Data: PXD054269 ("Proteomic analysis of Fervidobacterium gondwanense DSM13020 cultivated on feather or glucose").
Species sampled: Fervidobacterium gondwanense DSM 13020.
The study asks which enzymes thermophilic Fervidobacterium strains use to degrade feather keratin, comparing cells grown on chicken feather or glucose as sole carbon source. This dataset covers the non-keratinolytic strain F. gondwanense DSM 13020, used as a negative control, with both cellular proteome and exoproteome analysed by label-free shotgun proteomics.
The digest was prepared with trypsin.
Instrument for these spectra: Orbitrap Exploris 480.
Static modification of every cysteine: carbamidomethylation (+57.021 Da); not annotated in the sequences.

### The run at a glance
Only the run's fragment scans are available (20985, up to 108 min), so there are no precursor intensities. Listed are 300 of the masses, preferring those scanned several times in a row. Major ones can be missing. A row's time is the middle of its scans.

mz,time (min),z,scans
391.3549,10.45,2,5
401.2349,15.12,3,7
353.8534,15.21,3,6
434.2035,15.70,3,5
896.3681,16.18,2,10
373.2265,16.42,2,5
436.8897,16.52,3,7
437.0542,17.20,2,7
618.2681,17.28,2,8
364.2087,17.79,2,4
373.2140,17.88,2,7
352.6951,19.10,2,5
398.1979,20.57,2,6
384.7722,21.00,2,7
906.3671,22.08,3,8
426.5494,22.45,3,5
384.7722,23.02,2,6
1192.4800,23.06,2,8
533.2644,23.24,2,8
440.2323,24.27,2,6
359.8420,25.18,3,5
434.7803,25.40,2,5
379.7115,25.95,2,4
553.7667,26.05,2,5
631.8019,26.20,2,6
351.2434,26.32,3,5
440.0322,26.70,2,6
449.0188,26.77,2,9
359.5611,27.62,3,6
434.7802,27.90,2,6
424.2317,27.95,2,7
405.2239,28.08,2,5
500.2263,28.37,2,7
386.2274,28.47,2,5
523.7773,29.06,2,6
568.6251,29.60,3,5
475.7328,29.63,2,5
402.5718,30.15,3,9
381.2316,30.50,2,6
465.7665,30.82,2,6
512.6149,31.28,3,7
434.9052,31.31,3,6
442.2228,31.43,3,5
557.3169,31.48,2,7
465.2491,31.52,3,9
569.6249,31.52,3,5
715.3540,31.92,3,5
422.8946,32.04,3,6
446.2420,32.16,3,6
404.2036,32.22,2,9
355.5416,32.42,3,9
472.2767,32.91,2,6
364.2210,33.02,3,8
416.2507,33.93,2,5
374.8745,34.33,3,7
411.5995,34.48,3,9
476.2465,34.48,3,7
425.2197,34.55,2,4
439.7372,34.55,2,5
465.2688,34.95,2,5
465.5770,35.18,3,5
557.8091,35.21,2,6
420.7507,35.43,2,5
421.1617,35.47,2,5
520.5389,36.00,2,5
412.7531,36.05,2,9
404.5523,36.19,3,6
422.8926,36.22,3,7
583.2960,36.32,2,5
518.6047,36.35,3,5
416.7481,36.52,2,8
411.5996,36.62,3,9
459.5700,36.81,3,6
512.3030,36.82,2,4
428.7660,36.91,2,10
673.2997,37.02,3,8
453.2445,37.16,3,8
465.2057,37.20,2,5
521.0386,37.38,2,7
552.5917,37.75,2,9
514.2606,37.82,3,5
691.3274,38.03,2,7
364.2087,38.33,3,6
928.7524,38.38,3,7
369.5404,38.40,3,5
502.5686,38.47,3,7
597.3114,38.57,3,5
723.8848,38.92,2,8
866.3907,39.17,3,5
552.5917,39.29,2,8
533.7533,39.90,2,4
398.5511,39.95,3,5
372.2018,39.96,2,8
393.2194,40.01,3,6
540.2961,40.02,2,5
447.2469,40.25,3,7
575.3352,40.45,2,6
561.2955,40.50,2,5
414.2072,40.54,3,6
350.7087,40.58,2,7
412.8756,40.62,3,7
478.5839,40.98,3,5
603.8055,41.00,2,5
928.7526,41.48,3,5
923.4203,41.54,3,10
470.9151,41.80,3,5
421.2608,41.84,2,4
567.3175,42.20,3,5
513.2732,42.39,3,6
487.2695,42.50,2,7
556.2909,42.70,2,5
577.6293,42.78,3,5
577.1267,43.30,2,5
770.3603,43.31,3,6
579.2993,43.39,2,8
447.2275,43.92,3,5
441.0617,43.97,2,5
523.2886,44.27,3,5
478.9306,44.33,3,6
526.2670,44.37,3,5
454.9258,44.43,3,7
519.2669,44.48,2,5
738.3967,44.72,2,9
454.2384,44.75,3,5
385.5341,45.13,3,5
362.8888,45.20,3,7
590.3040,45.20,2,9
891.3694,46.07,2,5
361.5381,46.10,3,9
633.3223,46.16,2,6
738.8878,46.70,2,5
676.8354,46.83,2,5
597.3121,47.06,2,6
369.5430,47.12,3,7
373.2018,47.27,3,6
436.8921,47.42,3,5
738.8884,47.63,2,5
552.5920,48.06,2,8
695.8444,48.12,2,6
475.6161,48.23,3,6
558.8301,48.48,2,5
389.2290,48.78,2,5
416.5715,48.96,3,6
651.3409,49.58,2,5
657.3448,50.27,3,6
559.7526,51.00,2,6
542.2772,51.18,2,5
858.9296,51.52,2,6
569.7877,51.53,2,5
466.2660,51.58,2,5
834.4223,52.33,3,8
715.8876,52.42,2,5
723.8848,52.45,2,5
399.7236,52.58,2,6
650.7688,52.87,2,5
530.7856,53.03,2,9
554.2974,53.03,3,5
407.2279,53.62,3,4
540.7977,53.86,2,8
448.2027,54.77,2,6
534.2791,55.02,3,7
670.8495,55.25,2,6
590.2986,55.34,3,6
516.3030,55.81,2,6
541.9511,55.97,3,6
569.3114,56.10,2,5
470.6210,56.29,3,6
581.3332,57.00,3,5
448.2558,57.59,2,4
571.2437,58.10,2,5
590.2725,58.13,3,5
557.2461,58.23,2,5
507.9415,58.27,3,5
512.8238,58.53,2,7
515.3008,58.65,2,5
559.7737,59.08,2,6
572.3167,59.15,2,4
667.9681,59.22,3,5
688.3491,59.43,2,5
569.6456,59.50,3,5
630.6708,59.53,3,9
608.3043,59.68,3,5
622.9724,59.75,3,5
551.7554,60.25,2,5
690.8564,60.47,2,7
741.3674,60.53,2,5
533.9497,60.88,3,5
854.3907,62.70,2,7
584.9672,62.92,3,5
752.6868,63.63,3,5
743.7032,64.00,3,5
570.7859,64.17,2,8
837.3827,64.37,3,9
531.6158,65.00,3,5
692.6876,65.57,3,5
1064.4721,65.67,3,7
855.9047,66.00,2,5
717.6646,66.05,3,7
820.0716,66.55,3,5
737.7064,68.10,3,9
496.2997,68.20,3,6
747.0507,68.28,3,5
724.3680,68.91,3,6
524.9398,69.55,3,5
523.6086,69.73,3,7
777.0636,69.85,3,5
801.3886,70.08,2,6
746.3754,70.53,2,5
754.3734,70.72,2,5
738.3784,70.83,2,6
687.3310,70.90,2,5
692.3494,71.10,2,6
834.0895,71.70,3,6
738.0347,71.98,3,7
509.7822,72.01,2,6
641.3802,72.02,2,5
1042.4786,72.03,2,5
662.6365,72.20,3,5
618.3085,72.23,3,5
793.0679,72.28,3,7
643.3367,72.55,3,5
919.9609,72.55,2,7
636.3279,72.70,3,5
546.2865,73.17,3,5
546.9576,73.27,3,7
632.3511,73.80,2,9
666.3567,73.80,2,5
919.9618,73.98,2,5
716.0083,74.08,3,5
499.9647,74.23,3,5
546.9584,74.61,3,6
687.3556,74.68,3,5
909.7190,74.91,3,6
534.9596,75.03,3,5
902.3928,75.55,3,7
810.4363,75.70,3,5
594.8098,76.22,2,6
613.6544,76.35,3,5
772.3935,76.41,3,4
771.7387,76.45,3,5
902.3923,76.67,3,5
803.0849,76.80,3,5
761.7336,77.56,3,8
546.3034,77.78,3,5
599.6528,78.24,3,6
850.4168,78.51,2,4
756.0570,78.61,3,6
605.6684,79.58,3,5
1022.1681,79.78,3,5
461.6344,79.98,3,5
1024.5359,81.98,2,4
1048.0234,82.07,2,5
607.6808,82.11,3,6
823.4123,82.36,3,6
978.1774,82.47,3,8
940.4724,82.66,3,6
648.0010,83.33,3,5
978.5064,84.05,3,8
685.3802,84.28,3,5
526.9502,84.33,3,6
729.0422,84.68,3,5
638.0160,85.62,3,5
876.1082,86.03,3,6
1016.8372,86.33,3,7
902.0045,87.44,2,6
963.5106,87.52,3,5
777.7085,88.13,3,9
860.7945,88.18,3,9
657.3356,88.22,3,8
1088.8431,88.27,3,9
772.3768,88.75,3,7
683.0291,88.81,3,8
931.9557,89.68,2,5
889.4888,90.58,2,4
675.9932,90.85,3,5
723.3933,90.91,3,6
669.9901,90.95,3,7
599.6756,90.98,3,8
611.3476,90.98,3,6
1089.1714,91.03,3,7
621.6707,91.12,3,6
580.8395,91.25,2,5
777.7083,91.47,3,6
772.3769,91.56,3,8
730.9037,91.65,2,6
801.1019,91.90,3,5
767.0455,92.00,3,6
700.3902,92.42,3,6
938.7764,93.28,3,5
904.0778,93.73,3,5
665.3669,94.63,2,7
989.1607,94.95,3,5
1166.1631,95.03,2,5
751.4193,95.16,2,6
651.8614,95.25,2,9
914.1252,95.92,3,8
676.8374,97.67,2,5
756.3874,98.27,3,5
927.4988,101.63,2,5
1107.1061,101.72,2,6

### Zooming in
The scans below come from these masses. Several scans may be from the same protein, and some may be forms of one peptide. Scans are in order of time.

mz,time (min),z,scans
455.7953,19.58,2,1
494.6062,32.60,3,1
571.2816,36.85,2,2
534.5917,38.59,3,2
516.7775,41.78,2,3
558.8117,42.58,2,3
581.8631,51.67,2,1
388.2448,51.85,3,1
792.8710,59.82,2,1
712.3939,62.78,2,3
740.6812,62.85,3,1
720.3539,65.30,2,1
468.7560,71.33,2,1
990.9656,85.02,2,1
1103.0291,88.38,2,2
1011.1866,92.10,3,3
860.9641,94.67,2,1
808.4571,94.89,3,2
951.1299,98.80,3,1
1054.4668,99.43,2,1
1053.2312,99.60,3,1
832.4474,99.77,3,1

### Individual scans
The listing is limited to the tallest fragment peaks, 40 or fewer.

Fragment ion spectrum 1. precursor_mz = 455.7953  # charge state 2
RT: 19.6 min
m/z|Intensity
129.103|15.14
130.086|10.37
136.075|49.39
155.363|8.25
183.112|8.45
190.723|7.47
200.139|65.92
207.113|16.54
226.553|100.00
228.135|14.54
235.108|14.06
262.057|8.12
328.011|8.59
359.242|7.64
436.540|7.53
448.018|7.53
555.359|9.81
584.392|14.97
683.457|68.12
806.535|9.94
Matches:
1. NIVIRPAK - highly likely, 90%
Annotation: 129.103 (y1-18), 130.086 (y1-17), 200.139 (a2), 228.135 (b2), 584.392 (y5), 683.457 (y6)

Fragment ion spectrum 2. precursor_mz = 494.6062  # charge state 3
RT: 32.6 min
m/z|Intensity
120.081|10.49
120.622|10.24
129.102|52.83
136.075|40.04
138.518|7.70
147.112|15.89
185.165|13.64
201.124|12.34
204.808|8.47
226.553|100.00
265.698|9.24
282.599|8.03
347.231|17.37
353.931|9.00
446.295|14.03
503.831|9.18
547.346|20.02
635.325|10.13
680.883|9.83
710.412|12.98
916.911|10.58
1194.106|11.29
Matches:
1. IVKEGNMYTVTVK - almost certain, 99%
Annotation: 129.102 (y1-18), 136.075 (immonium Y), 147.112 (y1), 185.165 (a2), 347.231 (y3), 446.295 (y4), 547.346 (y5), 635.325 (y11(2+)), 710.412 (y6)

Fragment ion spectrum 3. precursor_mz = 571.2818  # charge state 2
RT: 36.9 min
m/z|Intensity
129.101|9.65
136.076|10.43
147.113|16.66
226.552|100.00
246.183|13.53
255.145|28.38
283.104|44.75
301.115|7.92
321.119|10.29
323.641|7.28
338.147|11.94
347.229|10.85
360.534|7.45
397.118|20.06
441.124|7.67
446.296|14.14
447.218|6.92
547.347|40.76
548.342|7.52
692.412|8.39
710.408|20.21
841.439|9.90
Compared with scan 2, the neutral mass is about 340.25 Da lighter. The peaks in common include that scan's y1, y3, y4, y5 and y6.
Matches:
1. EGNMYTVTVK - almost certain, 99%
Annotation: 129.101 (y1-18), 136.076 (immonium Y), 147.113 (y1), 246.183 (y2), 283.104 (b3-18), 301.115 (b3), 347.229 (y3), 446.296 (y4), 547.347 (y5), 710.408 (y6), 841.439 (y7)

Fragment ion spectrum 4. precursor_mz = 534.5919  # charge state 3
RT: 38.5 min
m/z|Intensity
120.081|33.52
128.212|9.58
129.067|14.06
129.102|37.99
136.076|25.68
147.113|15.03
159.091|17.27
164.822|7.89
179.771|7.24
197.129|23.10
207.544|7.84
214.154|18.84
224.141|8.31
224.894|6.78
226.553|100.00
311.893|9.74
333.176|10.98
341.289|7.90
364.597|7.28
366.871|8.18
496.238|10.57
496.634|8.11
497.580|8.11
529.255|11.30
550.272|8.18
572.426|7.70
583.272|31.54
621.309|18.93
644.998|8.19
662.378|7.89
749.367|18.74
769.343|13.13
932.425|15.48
Matches:
1. QIANDKYWSYGEK - almost certain, 99%
Annotation: 129.102 (y1-18), 136.076 (immonium Y), 147.113 (y1), 159.091 (immonium W), 214.154 (a2), 224.141 (b2-18), 333.176 (y3), 496.238 (y4), 583.272 (y5), 769.343 (y6), 932.425 (y7)

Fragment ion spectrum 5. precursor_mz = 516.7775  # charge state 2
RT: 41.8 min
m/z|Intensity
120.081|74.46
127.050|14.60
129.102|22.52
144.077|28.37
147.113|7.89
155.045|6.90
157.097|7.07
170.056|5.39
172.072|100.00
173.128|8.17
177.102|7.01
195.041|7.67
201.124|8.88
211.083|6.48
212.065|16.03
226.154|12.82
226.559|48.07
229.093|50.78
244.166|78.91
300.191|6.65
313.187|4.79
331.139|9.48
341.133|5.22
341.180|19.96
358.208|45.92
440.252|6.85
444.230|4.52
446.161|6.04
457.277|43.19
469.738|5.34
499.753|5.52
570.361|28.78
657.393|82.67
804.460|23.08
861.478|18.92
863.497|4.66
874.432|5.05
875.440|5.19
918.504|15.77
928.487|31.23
Matches:
1. NGGFSIVNPK - almost certain, 99%
Annotation: 120.081 (immonium F), 129.102 (y1-18), 144.077 (a2), 147.113 (y1), 155.045 (b2-17), 172.072 (b2), 173.128 (int SI-28), 201.124 (int SI), 211.083 (b3-18), 212.065 (b3-17), 226.154 (y2-18), 229.093 (b3), 244.166 (y2), 300.191 (int SIV), 341.180 (y3-17), 358.208 (y3), 440.252 (y4-17), 457.277 (y4), 570.361 (y5), 657.393 (y6), 804.460 (y7), 861.478 (y8), 918.504 (y9)

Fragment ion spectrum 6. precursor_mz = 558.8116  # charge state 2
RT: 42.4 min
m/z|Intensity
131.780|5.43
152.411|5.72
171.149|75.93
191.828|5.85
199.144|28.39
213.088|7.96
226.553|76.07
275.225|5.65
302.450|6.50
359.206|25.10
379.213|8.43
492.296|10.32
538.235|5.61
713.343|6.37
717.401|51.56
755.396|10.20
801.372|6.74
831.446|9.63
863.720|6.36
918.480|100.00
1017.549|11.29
Matches:
1. VVSNPQLGFR - almost certain, 99%
Annotation: 171.149 (a2), 199.144 (b2), 359.206 (y6(2+)), 379.213 (y3), 492.296 (y4), 717.401 (y6), 831.446 (y7), 918.480 (y8), 1017.549 (y9)

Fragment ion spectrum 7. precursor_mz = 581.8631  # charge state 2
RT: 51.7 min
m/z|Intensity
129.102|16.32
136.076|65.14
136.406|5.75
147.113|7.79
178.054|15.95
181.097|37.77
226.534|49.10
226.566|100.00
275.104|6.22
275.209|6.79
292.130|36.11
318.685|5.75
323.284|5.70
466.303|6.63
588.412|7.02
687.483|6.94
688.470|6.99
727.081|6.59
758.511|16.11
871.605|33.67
Matches:
1. YQLAVSLLKK - almost certain, 99%
Annotation: 129.102 (y1-18), 136.076 (immonium Y), 147.113 (y1), 275.104 (b2-17), 275.209 (y2), 292.130 (b2), 588.412 (y5), 687.483 (y6), 758.511 (y7), 871.605 (y8)

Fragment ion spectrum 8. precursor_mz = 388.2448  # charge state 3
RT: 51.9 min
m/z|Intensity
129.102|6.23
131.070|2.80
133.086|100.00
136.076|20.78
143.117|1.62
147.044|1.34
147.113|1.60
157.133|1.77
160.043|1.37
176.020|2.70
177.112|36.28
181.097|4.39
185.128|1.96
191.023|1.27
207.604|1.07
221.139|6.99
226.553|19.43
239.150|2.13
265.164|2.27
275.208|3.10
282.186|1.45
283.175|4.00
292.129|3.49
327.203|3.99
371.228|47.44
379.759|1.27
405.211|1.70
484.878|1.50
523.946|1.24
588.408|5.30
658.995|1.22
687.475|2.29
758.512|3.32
The same neutral mass as scan 7, at another charge and at about the same time. Recurring here: that scan's b2, y1, y2, y5, y6 and y7.
Matches:
1. YQLAVSLLKK - highly likely, 90%
Annotation: 129.102 (y1-18), 136.076 (immonium Y), 147.113 (y1), 275.208 (y2), 292.129 (b2), 379.759 (y7(2+)), 405.211 (b3), 588.408 (y5), 687.475 (y6), 758.512 (y7)

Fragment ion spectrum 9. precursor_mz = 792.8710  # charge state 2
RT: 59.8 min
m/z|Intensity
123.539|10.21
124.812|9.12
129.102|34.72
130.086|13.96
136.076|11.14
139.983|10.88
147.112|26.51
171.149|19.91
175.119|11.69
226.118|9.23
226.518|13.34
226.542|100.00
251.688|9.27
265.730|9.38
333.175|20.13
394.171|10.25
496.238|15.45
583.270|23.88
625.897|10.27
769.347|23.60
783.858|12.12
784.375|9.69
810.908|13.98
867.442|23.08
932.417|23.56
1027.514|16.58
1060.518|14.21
Compared with scan 4, this peptide measures about 17.03 Da lighter. Shared peaks include that scan's y1, y3, y4, y5, y6 and y7.
Matches:
1. [-17.0265]-QIANDKYWSYGEK - almost certain, 99%
Annotation: 129.102 (y1-18), 130.086 (y1-17), 136.076 (immonium Y), 147.112 (y1), 333.175 (y3), 496.238 (y4), 583.270 (y5), 769.347 (y6), 783.858 (prec-18(2+)), 932.417 (y7), 1060.518 (y8)

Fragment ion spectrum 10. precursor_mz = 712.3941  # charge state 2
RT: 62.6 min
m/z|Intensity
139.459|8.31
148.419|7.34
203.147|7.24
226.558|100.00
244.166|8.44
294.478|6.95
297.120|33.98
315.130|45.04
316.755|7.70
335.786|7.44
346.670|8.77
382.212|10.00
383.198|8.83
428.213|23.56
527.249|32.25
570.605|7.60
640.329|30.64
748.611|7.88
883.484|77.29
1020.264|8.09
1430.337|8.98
Matches:
1. EGQLIPSAAAEIPK - highly likely, 90%
Annotation: 244.166 (y2), 297.120 (b3-18), 315.130 (b3), 428.213 (b4), 527.249 (int PSAAAE), 883.484 (y9)

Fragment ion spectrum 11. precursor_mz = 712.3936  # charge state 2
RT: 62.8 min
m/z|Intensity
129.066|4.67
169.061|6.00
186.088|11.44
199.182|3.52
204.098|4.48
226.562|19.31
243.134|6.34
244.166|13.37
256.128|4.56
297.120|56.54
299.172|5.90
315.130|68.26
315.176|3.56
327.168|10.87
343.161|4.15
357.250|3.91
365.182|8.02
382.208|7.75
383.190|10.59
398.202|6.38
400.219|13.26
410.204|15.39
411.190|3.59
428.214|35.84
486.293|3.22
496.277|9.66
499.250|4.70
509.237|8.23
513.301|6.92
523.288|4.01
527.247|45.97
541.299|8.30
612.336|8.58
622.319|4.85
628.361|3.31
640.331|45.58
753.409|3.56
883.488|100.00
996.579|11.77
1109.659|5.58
Same precursor as scan 10 and at about the same time. Recurring here: scan 10's b3, b4, y2 and y9.
Matches:
1. EGQLIPSAAAEIPK - almost certain, 99%
Annotation: 169.061 (b2-18), 186.088 (int GQ), 243.134 (int EI), 244.166 (y2), 256.128 (int PSA), 297.120 (b3-18), 299.172 (int GQL), 315.130 (b3), 327.168 (int PSAA), 343.161 (int AAAE), 357.250 (y3), 398.202 (int PSAAA), 400.219 (a4), 410.204 (b4-18), 411.190 (b4-17), 428.214 (b4), 486.293 (y4), 513.301 (a5), 523.288 (b5-18), 527.247 (int PSAAAE), 541.299 (b5), 628.361 (y6), 883.488 (y9), 996.579 (y10), 1109.659 (y11)

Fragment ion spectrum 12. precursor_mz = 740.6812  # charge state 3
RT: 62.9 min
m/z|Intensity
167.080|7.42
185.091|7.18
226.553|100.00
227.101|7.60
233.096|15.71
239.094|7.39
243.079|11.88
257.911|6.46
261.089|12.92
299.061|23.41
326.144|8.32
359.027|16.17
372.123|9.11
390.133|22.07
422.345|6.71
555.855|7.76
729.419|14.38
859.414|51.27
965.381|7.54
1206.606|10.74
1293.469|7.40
Matches:
1. EMEIPGGNWGGAYEPEKVEK - highly likely, 90%
Annotation: 227.101 (int EP), 233.096 (a2), 243.079 (b2-18), 261.089 (b2), 326.144 (int PGGN), 372.123 (b3-18), 390.133 (b3), 729.419 (y6), 859.414 (y16(2+)), 1206.606 (y11)

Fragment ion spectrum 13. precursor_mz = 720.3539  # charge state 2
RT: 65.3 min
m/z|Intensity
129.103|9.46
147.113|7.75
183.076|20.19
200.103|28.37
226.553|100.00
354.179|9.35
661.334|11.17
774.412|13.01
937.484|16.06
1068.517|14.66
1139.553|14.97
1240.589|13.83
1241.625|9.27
Matches:
1. AQTAMYIEQWAK - almost certain, 99%
Annotation: 129.103 (y1-18), 147.113 (y1), 183.076 (b2-17), 200.103 (b2), 354.179 (b4-18), 661.334 (y5), 774.412 (y6), 937.484 (y7), 1068.517 (y8), 1139.553 (y9), 1240.589 (y10)

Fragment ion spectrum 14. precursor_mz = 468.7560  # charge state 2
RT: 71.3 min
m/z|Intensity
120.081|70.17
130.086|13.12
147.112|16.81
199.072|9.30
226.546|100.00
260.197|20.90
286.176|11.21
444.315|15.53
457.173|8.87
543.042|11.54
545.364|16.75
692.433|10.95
Matches:
1. EDFTALLK - almost certain, 99%
Annotation: 120.081 (immonium F), 130.086 (y1-17), 147.112 (y1), 260.197 (y2), 286.176 (int TAL), 444.315 (y4), 545.364 (y5), 692.433 (y6)

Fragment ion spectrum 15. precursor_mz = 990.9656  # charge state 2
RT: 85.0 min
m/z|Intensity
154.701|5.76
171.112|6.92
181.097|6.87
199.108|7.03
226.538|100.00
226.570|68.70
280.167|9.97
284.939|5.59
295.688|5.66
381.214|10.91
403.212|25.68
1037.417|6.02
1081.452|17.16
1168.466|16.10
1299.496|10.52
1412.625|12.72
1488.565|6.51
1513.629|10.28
Matches:
1. AVPTVTLMSPGMDYDPMR - highly likely, 90%
Annotation: 171.112 (b2), 403.212 (y3), 1081.452 (y9), 1168.466 (y10), 1299.496 (y11), 1412.625 (y12), 1513.629 (y13)

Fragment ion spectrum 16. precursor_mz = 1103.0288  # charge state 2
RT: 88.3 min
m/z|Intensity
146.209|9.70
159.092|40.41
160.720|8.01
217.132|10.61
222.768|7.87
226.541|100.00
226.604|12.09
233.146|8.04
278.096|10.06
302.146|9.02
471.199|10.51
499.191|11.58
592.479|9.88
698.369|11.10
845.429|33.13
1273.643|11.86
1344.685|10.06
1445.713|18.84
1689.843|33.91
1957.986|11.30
Matches:
1. WSNGAPFTADDVVFTYSTVK - highly likely, 90%
Annotation: 159.092 (immonium W), 499.191 (b5-17), 698.369 (y6), 845.429 (y7), 1273.643 (y11), 1344.685 (y12), 1445.713 (y13), 1689.843 (y15)

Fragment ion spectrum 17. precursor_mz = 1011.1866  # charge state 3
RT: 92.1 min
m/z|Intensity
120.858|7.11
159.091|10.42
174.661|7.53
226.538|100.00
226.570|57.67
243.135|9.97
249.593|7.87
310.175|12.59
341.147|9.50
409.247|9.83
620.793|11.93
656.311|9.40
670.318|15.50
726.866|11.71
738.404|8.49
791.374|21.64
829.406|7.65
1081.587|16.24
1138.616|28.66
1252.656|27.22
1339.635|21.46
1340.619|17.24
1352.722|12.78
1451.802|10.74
Matches:
1. WSTDNPKPAGDVALEVVNGPFVDTIVYK - highly likely, 90%
Annotation: 159.091 (immonium W), 243.135 (int LE), 310.175 (y2), 341.147 (int PAGD), 409.247 (y3), 670.318 (b13(2+)), 726.866 (b14(2+)), 738.404 (y6), 791.374 (b15(2+)), 1081.587 (y9), 1138.616 (y10), 1252.656 (y11), 1339.635 (b13)

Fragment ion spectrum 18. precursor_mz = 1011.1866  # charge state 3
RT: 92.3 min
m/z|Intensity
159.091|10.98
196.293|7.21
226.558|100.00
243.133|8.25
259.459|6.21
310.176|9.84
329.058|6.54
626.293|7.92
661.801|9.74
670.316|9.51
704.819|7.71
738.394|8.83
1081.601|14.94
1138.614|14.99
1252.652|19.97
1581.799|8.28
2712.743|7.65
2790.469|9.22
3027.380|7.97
Same precursor as scan 17 and at about the same time. Recurring here: scan 17's b13(2+), y2, y6, y9, y10 and y11.
Matches:
1. WSTDNPKPAGDVALEVVNGPFVDTIVYK - about even, 60%
2. something unlisted - about even, 40%
Annotation: 159.091 (immonium W), 310.176 (y2), 626.293 (b12-17(2+)), 661.801 (b13-17(2+)), 670.316 (b13(2+)), 738.394 (y6), 1081.601 (y9), 1138.614 (y10), 1252.652 (y11)

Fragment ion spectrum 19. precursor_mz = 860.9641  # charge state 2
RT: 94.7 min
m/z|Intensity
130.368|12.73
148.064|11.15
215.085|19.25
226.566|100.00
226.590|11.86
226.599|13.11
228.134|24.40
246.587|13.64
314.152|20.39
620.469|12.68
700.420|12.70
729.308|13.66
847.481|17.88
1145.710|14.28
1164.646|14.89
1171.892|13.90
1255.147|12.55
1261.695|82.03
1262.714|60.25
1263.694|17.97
Matches:
1. MTVQPFGLFGNAALVR - highly likely, 90%
Annotation: 215.085 (b2-18), 314.152 (b3-18), 700.420 (y7), 847.481 (y8), 1164.646 (y11), 1261.695 (y12)

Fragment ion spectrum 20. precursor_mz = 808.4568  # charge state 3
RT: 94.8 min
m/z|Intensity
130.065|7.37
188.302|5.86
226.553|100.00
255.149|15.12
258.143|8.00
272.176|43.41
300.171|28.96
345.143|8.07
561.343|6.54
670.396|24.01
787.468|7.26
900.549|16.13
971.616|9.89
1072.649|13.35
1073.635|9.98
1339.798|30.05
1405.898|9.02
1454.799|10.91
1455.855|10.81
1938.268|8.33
Matches:
1. WLLSQEVIDPGITALNLGKVEK - highly likely, 90%
Annotation: 258.143 (y2-18), 272.176 (a2), 300.171 (b2), 345.143 (int SQE), 670.396 (y13(2+)), 787.468 (y7), 900.549 (y8), 1072.649 (y10), 1339.798 (y13), 1454.799 (y14)

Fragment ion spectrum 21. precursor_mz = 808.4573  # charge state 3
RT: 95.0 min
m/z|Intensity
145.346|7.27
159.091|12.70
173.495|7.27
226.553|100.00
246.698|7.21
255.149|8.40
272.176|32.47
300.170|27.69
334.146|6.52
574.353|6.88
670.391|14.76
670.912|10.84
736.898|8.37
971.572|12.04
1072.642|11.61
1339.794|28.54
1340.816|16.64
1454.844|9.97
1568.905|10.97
The same precursor as scan 20 and at about the same time. Shared peaks include scan 20's b2, y10, y13 and y13(2+).
Matches:
1. WLLSQEVIDPGITALNLGKVEK - about even, 60%
2. something unlisted - about even, 40%
Annotation: 159.091 (immonium W), 272.176 (a2), 300.170 (b2), 670.391 (y13(2+)), 971.572 (y9), 1072.642 (y10), 1339.794 (y13), 1454.844 (y14)

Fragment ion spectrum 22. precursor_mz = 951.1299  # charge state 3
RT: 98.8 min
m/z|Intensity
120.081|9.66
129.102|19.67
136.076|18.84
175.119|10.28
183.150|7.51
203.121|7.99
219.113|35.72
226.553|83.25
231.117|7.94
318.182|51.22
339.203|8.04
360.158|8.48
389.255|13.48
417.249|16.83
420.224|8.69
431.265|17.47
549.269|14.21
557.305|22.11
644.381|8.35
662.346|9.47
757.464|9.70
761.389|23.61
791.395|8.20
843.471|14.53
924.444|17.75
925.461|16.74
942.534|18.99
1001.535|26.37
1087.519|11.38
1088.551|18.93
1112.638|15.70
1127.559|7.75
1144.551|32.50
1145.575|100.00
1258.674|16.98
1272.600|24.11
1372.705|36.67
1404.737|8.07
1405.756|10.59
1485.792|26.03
Matches:
1. TSIKFPFDNMLDGIQGYYGFPEGVR - highly likely, 90%
Annotation: 120.081 (immonium F), 136.076 (immonium Y), 175.119 (y1), 360.158 (int PFD), 389.255 (int IKF), 557.305 (y5), 761.389 (y7), 924.444 (y8), 1087.519 (y9), 1144.551 (y10), 1272.600 (y11)

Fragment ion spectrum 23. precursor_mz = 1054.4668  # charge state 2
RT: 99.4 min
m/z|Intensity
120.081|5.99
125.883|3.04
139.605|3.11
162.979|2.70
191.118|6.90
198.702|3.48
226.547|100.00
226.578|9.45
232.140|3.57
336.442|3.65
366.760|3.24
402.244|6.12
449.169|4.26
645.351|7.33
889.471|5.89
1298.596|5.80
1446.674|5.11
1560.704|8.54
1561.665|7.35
Matches:
1. AFDDVDFDMYMLGWGIGR - highly likely, 90%
Annotation: 120.081 (immonium F), 191.118 (a2), 232.140 (y2), 402.244 (y4), 449.169 (b4), 645.351 (y6), 889.471 (y8), 1298.596 (y11), 1560.704 (y13)

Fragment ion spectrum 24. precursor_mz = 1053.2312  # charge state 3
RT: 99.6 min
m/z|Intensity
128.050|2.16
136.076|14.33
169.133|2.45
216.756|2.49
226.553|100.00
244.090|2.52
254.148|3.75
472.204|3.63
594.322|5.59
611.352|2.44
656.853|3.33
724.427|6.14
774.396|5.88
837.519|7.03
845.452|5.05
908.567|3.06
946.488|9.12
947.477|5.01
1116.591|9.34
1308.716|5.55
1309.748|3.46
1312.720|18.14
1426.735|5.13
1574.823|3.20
Matches:
1. QVAIQALIAGDIDYIFNPVGLTAGEAEQLK - highly likely, 90%
Annotation: 136.076 (immonium Y), 254.148 (int PVG), 594.322 (b6-17), 611.352 (b6), 656.853 (y13(2+)), 724.427 (b7), 774.396 (y7), 837.519 (b8), 845.452 (y8), 908.567 (b9), 946.488 (y9), 1116.591 (y11), 1308.716 (b13), 1312.720 (y13), 1426.735 (y14)

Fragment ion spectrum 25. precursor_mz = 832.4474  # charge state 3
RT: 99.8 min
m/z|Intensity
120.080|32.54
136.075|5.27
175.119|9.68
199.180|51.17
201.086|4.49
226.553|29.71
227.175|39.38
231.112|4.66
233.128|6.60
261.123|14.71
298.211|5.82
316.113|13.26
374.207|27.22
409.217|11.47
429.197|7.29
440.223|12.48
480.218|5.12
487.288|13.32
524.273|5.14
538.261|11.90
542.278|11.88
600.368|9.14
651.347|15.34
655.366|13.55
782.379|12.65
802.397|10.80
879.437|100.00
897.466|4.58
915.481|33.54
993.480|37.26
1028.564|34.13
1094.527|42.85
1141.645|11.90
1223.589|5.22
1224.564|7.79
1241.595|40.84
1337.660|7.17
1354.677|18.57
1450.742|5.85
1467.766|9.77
Matches:
1. LLAEDLPYIILFTNPMIEAYR - almost certain, 99%
Annotation: 120.080 (immonium F), 136.075 (immonium Y), 175.119 (y1), 199.180 (a2), 201.086 (int AE), 227.175 (b2), 261.123 (y4-17(2+)), 298.211 (b3), 316.113 (int AED), 374.207 (int LPY), 409.217 (y3), 429.197 (int LAED), 440.223 (y7(2+)), 487.288 (int LPYI), 524.273 (b5-18), 538.261 (y4), 542.278 (b5), 651.347 (y5), 655.366 (b6), 782.379 (y6), 879.437 (y7), 897.466 (b8-18), 915.481 (b8), 993.480 (y8), 1028.564 (b9), 1094.527 (y9), 1141.645 (b10), 1223.589 (y10-18), 1224.564 (y10-17), 1241.595 (y10), 1337.660 (y11-17), 1354.677 (y11), 1450.742 (y12-17), 1467.766 (y12)

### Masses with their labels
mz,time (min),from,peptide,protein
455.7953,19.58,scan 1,NIVIRPAK,DUF5723 domain-containing protein (A0A1M7S0X8)
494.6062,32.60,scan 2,IVKEGNMYTVTVK,"ABC-type transport system, substrate-binding protein (A0A1M7T9A5)"
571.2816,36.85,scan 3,EGNMYTVTVK,"ABC-type transport system, substrate-binding protein (A0A1M7T9A5)"
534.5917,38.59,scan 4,QIANDKYWSYGEK,"ABC-type transport system, substrate-binding protein (A0A1M7T9A5)"
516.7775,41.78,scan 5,NGGFSIVNPK,"ABC-type transport system, substrate-binding protein (A0A1M7T9A5)"
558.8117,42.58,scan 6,VVSNPQLGFR,"ABC-type transport system, substrate-binding protein (A0A1M7T9A5)"
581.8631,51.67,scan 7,YQLAVSLLKK,"ABC-type transport system, substrate-binding protein (A0A1M7T9A5)"
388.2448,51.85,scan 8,YQLAVSLLKK,"ABC-type transport system, substrate-binding protein (A0A1M7T9A5)"
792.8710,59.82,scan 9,[-17.0265]-QIANDKYWSYGEK,"ABC-type transport system, substrate-binding protein (A0A1M7T9A5)"
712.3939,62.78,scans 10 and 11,EGQLIPSAAAEIPK,"ABC-type transport system, substrate-binding protein (A0A1M7T9A5)"
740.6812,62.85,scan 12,EMEIPGGNWGGAYEPEKVEK,"ABC-type transport system, substrate-binding protein (A0A1M7T9A5)"
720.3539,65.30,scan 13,AQTAMYIEQWAK,"ABC-type transport system, substrate-binding protein (A0A1M7T9A5)"
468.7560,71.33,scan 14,EDFTALLK,DUF5723 domain-containing protein (A0A1M7S0X8)
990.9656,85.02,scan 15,AVPTVTLMSPGMDYDPMR,"ABC-type transport system, substrate-binding protein (A0A1M7T9A5)"
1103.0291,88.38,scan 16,WSNGAPFTADDVVFTYSTVK,"ABC-type transport system, substrate-binding protein (A0A1M7T9A5)"
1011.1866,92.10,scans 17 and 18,WSTDNPKPAGDVALEVVNGPFVDTIVYK,"ABC-type transport system, substrate-binding protein (A0A1M7T9A5)"
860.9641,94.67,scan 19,MTVQPFGLFGNAALVR,DUF5723 domain-containing protein (A0A1M7S0X8)
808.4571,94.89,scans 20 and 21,WLLSQEVIDPGITALNLGKVEK,"ABC-type transport system, substrate-binding protein (A0A1M7T9A5)"
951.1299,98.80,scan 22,TSIKFPFDNMLDGIQGYYGFPEGVR,"ABC-type transport system, substrate-binding protein (A0A1M7T9A5)"
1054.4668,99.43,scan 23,AFDDVDFDMYMLGWGIGR,"ABC-type transport system, substrate-binding protein (A0A1M7T9A5)"
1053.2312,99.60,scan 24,QVAIQALIAGDIDYIFNPVGLTAGEAEQLK,"ABC-type transport system, substrate-binding protein (A0A1M7T9A5)"
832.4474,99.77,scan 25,LLAEDLPYIILFTNPMIEAYR,"ABC-type transport system, substrate-binding protein (A0A1M7T9A5)"

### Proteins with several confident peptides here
- Scans 1, 14 and 19: 3 peptides of DUF5723 domain-containing protein (SAMN02745226_00395, A0A1M7S0X8). These scans cover residues 23-46 and 256-263 of its 409 residues.
- Scans 2, 3, 4, 5, 6, 7, 8, 9, 10, 11, 12, 13, 15, 16, 17, 20, 22, 23, 24 and 25: 17 peptides of ABC-type transport system, substrate-binding protein (SAMN02745226_01746, A0A1M7T9A5). These scans cover residues 63-89, 96-135, 184-205, 214-226, 232-241, 246-273, 279-308, 315-324, 394-403, 437-466, 486-503 and 558-603 of its 606 residues. Scans 18 and 21 may belong here too.